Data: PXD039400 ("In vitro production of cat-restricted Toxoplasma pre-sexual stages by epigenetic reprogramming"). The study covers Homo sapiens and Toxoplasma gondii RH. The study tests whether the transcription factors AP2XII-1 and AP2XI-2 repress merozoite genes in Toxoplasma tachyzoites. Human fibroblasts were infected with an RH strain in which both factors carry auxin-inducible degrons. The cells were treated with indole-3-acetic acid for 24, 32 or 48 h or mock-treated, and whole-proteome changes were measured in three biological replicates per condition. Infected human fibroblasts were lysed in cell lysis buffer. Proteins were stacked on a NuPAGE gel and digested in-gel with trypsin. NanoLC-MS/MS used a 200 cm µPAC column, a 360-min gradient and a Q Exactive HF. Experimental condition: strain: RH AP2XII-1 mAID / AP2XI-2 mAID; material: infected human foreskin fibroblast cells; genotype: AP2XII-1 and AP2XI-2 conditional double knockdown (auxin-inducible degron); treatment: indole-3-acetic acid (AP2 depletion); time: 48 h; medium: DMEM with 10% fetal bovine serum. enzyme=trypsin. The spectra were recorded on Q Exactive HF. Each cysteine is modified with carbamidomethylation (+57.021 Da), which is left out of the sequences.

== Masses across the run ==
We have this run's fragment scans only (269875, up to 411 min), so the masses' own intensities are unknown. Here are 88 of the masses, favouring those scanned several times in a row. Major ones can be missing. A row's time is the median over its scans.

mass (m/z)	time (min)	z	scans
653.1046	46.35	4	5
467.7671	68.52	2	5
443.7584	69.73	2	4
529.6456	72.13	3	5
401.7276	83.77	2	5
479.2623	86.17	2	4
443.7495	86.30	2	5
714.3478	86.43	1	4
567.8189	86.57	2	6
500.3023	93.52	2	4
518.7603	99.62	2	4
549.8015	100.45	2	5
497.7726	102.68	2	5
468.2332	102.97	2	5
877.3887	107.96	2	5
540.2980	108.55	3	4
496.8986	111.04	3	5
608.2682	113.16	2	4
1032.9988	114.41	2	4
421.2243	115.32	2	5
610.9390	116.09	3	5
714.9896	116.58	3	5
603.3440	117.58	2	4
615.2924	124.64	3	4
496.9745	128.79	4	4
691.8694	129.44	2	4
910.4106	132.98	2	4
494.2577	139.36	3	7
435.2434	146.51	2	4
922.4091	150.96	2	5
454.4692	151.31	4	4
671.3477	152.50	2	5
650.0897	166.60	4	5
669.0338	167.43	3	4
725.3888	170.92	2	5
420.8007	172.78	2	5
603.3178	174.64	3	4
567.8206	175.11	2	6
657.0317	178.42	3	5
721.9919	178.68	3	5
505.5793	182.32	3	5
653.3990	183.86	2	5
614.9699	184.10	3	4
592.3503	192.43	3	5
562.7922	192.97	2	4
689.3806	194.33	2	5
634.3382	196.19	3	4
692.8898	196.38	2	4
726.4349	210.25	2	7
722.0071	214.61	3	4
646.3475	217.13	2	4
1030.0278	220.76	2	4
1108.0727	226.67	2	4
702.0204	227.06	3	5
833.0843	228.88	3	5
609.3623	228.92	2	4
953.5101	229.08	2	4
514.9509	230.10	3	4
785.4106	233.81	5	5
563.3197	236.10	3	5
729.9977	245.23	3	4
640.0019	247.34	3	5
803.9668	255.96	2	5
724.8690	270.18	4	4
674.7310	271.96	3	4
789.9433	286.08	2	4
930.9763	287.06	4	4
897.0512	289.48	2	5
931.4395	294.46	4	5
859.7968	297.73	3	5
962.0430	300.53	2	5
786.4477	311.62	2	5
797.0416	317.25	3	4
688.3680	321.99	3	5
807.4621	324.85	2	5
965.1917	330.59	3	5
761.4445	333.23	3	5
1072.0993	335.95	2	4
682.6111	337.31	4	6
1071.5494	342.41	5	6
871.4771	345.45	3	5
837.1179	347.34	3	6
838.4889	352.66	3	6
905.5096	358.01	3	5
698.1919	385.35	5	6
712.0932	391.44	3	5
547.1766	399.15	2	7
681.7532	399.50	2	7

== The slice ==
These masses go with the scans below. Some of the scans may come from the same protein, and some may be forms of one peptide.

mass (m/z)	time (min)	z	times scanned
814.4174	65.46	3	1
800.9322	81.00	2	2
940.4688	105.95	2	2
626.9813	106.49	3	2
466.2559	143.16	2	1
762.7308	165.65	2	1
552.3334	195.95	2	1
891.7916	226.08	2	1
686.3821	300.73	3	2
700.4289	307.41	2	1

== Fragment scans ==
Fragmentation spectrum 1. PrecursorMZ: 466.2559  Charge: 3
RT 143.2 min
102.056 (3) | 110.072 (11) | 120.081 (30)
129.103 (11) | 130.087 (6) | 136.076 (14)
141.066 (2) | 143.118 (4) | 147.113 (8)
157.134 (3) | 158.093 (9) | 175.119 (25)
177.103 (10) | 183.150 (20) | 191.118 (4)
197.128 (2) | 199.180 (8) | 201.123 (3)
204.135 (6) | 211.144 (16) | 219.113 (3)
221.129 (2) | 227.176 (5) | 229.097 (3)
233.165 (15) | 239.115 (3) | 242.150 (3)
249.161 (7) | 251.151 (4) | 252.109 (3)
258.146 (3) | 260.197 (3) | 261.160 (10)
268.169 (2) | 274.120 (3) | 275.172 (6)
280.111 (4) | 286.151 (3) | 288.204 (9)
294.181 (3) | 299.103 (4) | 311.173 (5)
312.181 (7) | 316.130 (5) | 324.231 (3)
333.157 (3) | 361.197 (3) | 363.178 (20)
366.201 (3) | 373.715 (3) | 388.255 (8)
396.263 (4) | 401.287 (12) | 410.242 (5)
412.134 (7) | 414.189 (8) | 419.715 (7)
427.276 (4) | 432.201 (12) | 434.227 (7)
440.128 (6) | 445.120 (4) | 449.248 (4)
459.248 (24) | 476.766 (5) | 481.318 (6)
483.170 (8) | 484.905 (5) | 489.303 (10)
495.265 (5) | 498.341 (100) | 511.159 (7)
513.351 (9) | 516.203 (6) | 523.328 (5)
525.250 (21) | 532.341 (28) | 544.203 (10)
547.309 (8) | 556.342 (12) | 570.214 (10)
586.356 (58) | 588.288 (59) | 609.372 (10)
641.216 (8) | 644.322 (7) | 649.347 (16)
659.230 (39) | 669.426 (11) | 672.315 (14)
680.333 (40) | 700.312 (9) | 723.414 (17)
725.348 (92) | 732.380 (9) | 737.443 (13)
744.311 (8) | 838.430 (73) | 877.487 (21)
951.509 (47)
Candidate: NAFLLLHEFHR
Est. probability: 0.99
Could also be: none found
Matched peaks:
102.056	imm(E)
110.072	imm(H)
120.081	imm(F)
158.093	a2
175.119	y1
312.181	y2
316.130	b3-NH3
333.157	b3
363.178	y5++
419.715	y6++
459.248	y3
588.288	y4
725.348	y5
838.430	y6
951.509	y7

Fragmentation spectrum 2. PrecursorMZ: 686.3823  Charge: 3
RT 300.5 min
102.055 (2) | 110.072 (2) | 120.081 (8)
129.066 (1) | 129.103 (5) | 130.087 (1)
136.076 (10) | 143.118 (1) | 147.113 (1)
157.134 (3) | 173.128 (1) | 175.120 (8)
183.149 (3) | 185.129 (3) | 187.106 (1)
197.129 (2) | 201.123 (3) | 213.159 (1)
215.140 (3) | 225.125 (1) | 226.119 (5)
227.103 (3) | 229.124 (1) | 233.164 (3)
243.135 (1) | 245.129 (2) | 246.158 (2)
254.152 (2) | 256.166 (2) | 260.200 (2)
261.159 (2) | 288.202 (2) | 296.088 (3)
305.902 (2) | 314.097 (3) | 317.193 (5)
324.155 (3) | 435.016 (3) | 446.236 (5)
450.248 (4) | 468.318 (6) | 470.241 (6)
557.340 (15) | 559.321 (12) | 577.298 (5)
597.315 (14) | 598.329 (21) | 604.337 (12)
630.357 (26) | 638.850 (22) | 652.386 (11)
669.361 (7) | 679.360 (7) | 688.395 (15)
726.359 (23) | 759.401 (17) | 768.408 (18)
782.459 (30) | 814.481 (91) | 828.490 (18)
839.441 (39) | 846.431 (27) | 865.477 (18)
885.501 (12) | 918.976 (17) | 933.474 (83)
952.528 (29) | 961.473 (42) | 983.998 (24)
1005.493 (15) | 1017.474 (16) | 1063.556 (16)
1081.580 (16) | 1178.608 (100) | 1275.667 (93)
Candidate: ALKPFPQPPELLEFFQR
Est. probability: 0.99
Could also be: none found
Matched peaks:
102.055	imm(E)
120.081	imm(F)
157.134	a2
175.120	y1
185.129	b2
197.129	b4-NH3++
324.155	internal PPE
450.248	y3
470.241	internal PFPQ
557.340	b5
597.315	y4
726.359	y5
782.459	b7
839.441	y6
952.528	y7
1063.556	y8-H2O
1081.580	y8
1178.608	y9
1275.667	y10
Another precursor seems to contribute: KRADVDEFPGVAHLVSDEYEQISSEALEAAR/5 at m/z 687.14, with y2 246.158, y3 317.193, y4 446.236, y5 559.321, y6 630.357, y7 759.401, y8 846.431, b8 961.473

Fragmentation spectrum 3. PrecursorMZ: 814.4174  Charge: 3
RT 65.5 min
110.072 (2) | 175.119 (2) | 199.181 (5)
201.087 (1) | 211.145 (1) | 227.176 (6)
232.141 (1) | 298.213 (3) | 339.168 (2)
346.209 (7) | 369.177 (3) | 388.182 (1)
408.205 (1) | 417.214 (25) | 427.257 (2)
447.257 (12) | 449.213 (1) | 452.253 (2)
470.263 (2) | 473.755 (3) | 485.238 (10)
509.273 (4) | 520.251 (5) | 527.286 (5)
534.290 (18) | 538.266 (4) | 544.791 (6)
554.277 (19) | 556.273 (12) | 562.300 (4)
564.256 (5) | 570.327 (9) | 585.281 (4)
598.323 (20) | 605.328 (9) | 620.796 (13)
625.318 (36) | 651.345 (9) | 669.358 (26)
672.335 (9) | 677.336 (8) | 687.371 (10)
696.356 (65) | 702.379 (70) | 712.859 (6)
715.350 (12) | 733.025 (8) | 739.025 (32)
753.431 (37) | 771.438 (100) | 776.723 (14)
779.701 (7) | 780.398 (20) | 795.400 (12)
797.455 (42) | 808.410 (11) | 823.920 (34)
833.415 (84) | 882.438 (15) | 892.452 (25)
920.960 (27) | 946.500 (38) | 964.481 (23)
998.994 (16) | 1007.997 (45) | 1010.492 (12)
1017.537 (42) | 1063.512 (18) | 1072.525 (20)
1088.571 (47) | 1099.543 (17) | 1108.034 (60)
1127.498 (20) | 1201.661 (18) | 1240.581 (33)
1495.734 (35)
Candidate: LLAESSGHSGTEALAALHAAHGQGR
Est. probability: 0.99
Could also be: none found
Matched peaks:
110.072	imm(H)
175.119	y1
199.181	a2
201.087	internal AE
227.176	b2
232.141	y2
298.213	b3
427.257	b4
473.755	y9++
509.273	y10++
544.791	y11++
554.277	y5
585.281	b12++
620.796	b13++
625.318	y6
677.336	b14++
696.356	y7
712.859	b15++
715.350	y22+++
739.025	y23+++
776.723	y24+++
780.398	y16++
795.400	b8
808.410	precursor-H2O+++
823.920	y17++
833.415	y8
882.438	b9
892.452	y18++
920.960	y19++
946.500	y9
964.481	y20++
998.994	y21-H2O++
1007.997	y21++
1017.537	y10
1063.512	y22-H2O++
1072.525	y22++
1088.571	y11
1108.034	y23++
1201.661	y12
1240.581	b13
1495.734	b16

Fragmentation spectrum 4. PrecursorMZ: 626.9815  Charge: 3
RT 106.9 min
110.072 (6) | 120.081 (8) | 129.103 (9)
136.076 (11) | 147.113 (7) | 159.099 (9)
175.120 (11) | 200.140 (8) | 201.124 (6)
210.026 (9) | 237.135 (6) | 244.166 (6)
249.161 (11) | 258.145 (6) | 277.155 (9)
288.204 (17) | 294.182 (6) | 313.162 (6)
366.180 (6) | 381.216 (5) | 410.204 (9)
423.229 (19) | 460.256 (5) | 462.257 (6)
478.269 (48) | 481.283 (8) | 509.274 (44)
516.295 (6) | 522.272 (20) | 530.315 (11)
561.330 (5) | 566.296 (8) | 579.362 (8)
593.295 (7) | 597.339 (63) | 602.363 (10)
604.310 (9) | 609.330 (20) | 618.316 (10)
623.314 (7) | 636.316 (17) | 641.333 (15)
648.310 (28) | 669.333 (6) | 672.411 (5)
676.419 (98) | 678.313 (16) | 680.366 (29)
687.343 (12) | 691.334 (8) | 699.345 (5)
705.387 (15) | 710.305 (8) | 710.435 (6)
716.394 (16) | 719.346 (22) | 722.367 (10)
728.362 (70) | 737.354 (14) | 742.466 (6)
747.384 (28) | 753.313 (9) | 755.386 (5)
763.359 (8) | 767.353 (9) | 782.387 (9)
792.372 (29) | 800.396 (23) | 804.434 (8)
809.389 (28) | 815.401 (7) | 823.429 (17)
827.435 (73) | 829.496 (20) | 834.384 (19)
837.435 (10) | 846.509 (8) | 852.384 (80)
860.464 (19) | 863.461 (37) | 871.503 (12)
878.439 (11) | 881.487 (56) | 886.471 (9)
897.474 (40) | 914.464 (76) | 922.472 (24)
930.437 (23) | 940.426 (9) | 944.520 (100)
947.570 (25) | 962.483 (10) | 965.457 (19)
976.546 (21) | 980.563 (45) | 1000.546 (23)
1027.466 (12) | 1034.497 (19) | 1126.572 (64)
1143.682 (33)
Candidate: VHEGVNTDISVSYPSFK
Est. probability: 0.99
Could also be: none found
Matched peaks:
110.072	imm(H)
120.081	imm(F)
129.103	y1-H2O
136.076	imm(Y)
147.113	y1
237.135	b2
277.155	y2-NH3
294.182	y2
366.180	b3
381.216	y3
460.256	y4-H2O
478.269	y4
522.272	b5
623.314	y5-H2O
636.316	b6
641.333	y5
719.346	b7-H2O
728.362	y6
737.354	b7
827.435	y7
834.384	b8-H2O
852.384	b8
914.464	y8
965.457	b9
1034.497	b10-H2O
Another precursor seems to contribute: NLPPSGAVPVTGIPPHVVK/3 at m/z 627.03, with b5 509.274, b6 566.296, y5 579.362, y6 676.419, y9 947.570

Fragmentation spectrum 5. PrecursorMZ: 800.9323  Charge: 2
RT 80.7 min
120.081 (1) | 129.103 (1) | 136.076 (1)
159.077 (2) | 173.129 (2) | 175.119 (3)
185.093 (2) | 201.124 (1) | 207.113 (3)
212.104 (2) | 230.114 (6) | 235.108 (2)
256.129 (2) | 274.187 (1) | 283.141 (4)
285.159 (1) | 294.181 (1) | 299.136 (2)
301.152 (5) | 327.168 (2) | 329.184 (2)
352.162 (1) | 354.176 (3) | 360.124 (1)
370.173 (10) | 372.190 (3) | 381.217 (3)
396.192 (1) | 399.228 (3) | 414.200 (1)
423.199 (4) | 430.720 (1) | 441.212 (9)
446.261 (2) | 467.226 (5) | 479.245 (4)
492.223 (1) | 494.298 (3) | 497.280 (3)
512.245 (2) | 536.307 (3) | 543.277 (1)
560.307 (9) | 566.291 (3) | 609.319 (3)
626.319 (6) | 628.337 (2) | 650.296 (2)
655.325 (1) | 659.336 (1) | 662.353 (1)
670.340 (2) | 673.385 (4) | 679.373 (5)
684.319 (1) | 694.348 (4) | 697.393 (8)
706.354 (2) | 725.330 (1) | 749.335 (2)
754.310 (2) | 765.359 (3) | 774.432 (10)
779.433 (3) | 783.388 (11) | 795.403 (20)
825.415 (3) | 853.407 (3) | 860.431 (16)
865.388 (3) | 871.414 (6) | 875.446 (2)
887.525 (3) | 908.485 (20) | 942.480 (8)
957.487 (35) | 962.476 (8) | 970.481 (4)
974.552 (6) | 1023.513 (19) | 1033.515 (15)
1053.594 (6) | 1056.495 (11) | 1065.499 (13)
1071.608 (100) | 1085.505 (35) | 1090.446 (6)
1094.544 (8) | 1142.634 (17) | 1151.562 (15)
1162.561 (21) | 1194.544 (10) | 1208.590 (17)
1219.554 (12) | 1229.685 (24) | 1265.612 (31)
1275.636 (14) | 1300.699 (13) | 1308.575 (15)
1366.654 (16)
Candidate: SAAAASAPSLTINAVEK
Est. probability: 0.99
Could also be: none found
Matched peaks:
129.103	y1-H2O
159.077	b2
212.104	b3-H2O
230.114	b3
256.129	internal SAP
283.141	b4-H2O
285.159	internal NAV
301.152	b4
327.168	internal ASAP
329.184	internal TIN
354.176	b5-H2O
372.190	b5
399.228	internal PSLT
414.200	internal NAVE
441.212	b6-H2O
446.261	y4
512.245	b7-H2O
536.307	y10++
543.277	y5-NH3
560.307	y5
673.385	y6
774.432	y7
887.525	y8
974.552	y9
1053.594	y10-H2O
1071.608	y10
1142.634	y11
1229.685	y12
1300.699	y13

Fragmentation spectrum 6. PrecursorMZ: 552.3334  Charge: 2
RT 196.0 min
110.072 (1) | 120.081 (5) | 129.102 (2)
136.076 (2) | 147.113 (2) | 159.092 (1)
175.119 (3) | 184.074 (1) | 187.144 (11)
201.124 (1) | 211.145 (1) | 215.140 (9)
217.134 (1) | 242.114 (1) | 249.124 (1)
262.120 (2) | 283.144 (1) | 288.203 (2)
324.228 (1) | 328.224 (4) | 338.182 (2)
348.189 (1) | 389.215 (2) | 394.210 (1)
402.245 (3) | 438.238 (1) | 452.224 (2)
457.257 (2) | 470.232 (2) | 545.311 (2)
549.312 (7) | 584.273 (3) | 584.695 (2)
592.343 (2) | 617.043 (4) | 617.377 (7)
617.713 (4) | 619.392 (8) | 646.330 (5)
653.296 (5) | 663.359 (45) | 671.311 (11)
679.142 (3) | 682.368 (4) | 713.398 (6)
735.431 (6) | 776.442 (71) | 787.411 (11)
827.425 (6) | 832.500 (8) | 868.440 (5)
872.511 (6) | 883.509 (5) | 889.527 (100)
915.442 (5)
Candidate: TLLLNFINR
Est. probability: 0.99
Could also be: none found
Matched peaks:
120.081	imm(F)
175.119	y1
187.144	a2
215.140	b2
262.120	internal NF
328.224	b3
402.245	y3
549.312	y4
646.330	y5-NH3
663.359	y5
776.442	y6
889.527	y7

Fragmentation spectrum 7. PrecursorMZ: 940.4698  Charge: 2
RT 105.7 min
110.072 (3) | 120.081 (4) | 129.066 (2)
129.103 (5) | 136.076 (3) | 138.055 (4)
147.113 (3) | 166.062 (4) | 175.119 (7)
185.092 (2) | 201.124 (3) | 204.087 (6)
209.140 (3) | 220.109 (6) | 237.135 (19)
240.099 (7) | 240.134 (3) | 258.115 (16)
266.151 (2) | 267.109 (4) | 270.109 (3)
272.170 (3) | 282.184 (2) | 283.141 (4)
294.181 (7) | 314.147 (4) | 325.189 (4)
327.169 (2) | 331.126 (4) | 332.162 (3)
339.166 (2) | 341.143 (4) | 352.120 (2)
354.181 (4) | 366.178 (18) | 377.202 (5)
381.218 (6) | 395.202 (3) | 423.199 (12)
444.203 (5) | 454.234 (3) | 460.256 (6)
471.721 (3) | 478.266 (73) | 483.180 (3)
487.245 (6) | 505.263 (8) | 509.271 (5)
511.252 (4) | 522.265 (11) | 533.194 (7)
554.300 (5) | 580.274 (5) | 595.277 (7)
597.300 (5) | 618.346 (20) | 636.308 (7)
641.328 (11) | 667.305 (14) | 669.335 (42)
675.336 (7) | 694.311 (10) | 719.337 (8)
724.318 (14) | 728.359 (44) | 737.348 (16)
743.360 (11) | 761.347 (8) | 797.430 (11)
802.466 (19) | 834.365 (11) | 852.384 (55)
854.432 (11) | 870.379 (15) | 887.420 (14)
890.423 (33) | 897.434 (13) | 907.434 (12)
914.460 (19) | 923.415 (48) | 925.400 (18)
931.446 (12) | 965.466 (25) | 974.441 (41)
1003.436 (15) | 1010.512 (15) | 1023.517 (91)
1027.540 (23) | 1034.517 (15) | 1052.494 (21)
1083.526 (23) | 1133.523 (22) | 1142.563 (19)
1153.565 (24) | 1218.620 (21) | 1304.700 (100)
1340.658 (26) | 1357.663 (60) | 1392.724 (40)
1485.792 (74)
Candidate: VHEGVNTDISVSYPSFK at M+1
Est. probability: 0.99
Could also be: none found
Matched peaks:
110.072	imm(H)
120.081	imm(F)
129.103	y1-H2O
136.076	imm(Y)
147.113	y1
209.140	a2
237.135	b2
294.181	y2
314.147	internal PSF-H2O
331.126	internal NTD
332.162	internal PSF
366.178	b3
381.218	y3
395.202	a4
423.199	b4
460.256	y4-H2O
478.266	y4
505.263	y9-H2O++
522.265	b5
636.308	b6
641.328	y5
719.337	b7-H2O
728.359	y6
737.348	b7
834.365	b8-H2O
852.384	b8
890.423	y16++
897.434	y8-NH3
914.460	y8
931.446	precursor-NH3++
965.466	b9
1010.512	y9-NH3
1027.540	y9
1052.494	b10
1142.563	y10
1357.663	y12

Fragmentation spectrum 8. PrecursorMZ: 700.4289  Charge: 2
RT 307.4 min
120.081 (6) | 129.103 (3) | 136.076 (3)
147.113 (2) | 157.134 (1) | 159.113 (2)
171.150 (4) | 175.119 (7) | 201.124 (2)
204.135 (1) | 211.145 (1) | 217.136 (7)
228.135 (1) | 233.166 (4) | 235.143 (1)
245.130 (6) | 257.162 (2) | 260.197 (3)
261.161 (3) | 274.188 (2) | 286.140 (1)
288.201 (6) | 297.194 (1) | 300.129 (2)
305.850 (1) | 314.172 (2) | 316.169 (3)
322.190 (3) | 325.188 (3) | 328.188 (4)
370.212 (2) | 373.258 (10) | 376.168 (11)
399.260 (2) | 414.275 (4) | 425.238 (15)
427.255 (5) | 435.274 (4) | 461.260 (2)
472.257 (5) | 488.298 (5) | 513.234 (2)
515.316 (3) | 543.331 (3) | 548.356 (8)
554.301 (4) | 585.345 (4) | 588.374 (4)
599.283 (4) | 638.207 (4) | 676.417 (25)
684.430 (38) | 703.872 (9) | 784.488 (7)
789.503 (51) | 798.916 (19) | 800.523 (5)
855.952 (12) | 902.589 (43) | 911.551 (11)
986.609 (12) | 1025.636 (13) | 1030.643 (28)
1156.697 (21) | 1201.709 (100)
Candidate: VVGNQLLQIIFR
Est. probability: 0.99
Could also be: none found
Matched peaks:
120.081	imm(F)
171.150	a2
175.119	y1
233.166	internal IF-CO
261.161	internal IF
300.129	internal GNQ
322.190	y2
370.212	b4
435.274	y3
548.356	y4
676.417	y5
789.503	y6
902.589	y7
1030.643	y8
1201.709	y10

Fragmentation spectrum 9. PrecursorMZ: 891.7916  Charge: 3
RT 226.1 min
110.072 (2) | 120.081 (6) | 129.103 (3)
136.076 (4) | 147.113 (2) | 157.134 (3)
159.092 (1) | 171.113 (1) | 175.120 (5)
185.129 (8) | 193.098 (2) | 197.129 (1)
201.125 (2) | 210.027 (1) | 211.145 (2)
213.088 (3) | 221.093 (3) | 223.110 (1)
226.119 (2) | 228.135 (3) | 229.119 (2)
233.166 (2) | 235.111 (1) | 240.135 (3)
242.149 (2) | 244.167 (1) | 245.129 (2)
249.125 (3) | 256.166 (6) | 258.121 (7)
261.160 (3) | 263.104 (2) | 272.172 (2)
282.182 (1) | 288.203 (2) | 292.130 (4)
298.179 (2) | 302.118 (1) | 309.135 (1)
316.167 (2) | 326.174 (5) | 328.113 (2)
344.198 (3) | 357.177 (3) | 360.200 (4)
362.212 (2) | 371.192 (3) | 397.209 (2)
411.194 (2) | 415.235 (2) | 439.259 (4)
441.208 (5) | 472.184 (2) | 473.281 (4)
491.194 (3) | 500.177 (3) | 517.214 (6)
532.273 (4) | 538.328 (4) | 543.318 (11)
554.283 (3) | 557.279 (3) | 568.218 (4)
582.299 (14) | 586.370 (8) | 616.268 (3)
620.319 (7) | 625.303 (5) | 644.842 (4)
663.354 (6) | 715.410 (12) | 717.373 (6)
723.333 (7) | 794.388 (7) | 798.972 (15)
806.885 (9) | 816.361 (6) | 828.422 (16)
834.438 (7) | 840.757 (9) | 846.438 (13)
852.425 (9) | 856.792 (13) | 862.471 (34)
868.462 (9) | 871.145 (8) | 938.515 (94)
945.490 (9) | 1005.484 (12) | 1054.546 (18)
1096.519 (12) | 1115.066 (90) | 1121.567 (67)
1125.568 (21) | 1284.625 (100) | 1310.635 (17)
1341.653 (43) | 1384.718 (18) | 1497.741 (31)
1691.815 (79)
Candidate: LAAADPDILVGHNVYGSDFELLGQR at M+3
Est. probability: 0.99
Could also be: none found
Matched peaks:
110.072	imm(H)
120.081	imm(F)
136.076	imm(Y)
157.134	a2
171.113	internal LG
175.120	y1
185.129	b2
193.098	internal YG-CO
201.125	internal DI-CO
213.088	internal DP
221.093	internal YG
229.119	internal DI
256.166	b3
263.104	internal DF
326.174	internal PDI
328.113	internal DPD
360.200	y3
439.259	internal PDIL
473.281	y4
538.328	internal PDILV
586.370	y5
715.410	y6
862.471	y7
1115.066	y20++
1121.567	y10
1284.625	y11
1497.741	y13
1691.815	y15

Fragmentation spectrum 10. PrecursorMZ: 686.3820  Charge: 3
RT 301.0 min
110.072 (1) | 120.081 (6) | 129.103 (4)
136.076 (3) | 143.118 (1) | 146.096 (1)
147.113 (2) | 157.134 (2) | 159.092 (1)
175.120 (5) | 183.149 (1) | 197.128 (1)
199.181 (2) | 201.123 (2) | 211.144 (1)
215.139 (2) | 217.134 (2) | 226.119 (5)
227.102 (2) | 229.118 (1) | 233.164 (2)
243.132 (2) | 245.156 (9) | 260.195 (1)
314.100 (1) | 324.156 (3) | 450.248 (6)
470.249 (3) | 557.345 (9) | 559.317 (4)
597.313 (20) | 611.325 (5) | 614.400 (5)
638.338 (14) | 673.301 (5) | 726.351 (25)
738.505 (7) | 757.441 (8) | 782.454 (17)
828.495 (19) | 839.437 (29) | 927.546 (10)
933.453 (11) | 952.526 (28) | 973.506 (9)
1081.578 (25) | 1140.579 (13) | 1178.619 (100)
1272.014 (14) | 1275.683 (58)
The same precursor as scan 2. The peaks in common include that scan's y3, y4, y5, y6, y7, y8, y9 and y10.
Candidate: ALKPFPQPPELLEFFQR
Est. probability: 0.99
Could also be: none found
Matched peaks:
120.081	imm(F)
157.134	a2
175.120	y1
197.128	b4-NH3++
215.139	internal EL-CO
226.119	internal PQ
227.102	internal PE
243.132	internal EL
324.156	internal PPE
450.248	y3
557.345	b5
597.313	y4
638.338	y10++
726.351	y5
782.454	b7
839.437	y6
952.526	y7
1081.578	y8
1178.619	y9
1275.683	y10

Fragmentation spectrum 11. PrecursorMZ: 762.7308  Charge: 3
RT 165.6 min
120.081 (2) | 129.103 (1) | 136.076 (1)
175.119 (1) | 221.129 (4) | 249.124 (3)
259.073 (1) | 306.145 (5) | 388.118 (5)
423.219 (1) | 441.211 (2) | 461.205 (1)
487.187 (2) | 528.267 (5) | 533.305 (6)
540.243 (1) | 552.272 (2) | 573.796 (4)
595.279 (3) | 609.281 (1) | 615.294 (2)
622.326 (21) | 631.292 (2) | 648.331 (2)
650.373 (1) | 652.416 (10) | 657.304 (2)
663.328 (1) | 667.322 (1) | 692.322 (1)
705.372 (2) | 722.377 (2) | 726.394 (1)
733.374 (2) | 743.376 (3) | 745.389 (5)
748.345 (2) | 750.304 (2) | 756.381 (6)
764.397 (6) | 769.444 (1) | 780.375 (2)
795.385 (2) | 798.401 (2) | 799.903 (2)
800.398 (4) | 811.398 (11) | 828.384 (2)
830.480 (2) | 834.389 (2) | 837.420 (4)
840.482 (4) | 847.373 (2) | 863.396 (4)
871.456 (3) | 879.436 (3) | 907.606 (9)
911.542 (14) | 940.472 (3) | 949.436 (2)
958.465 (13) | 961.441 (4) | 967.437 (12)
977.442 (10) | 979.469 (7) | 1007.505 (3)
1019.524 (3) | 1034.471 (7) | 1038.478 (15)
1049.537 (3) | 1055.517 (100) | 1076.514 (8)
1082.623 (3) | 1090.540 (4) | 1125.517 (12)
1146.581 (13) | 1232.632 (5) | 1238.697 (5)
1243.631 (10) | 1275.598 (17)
Candidate: NLPHAAEEDVQ(+0.98)GIASTPGLLPR
Est. probability: 0.30
Could also be: NLPHAAEEDVQGIASTPGLLPR at M+1 (0.25); anything else (0.45)
Either deamidation, or the instrument picked a heavier isotope.
Matched peaks, taking the likeliest candidate:
175.119	y1
652.416	y6
705.372	a7
733.374	b7
840.482	y8
911.542	y9
977.442	b9
1076.514	b10

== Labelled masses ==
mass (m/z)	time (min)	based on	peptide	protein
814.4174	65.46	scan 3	LLAESSGHSGTEALAALHAAHGQGR	CCT-theta (A0A125YSE3)
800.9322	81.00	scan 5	SAAAASAPSLTINAVEK	CCT-theta (A0A125YSE3)
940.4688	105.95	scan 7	VHEGVNTDISVSYPSFK at M+1	CCT-theta (A0A125YSE3)
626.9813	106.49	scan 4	VHEGVNTDISVSYPSFK	CCT-theta (A0A125YSE3)
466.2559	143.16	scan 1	NAFLLLHEFHR	DNA-directed DNA polymerase (B6KU35)
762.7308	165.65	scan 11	NLPHAAEEDVQ(+0.98)GIASTPGLLPR (only a guess)	DNA-directed DNA polymerase (B6KU35), if the peptide is right
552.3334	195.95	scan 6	TLLLNFINR	DNA-directed DNA polymerase (B6KU35)
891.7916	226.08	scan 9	LAAADPDILVGHNVYGSDFELLGQR at M+3	DNA-directed DNA polymerase (B6KU35)
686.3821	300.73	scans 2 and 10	ALKPFPQPPELLEFFQR	DNA-directed DNA polymerase (B6KU35)
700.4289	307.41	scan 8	VVGNQLLQIIFR	DNA-directed DNA polymerase (B6KU35)

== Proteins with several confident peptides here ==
- Scans 1, 2, 6, 8, 9 and 10: 5 peptides of DNA-directed DNA polymerase (BN1205_006500, B6KU35, Toxoplasma gondii). These scans cover residues 792-825, 939-955, 1011-1021 and 1382-1393 of its 2017 residues. Scan 11 may belong here too.
- Scans 3, 4, 5 and 7: 3 peptides of CCT-theta (BN1205_035610, A0A125YSE3, Toxoplasma gondii). These scans cover residues 449-507 of its 556 residues.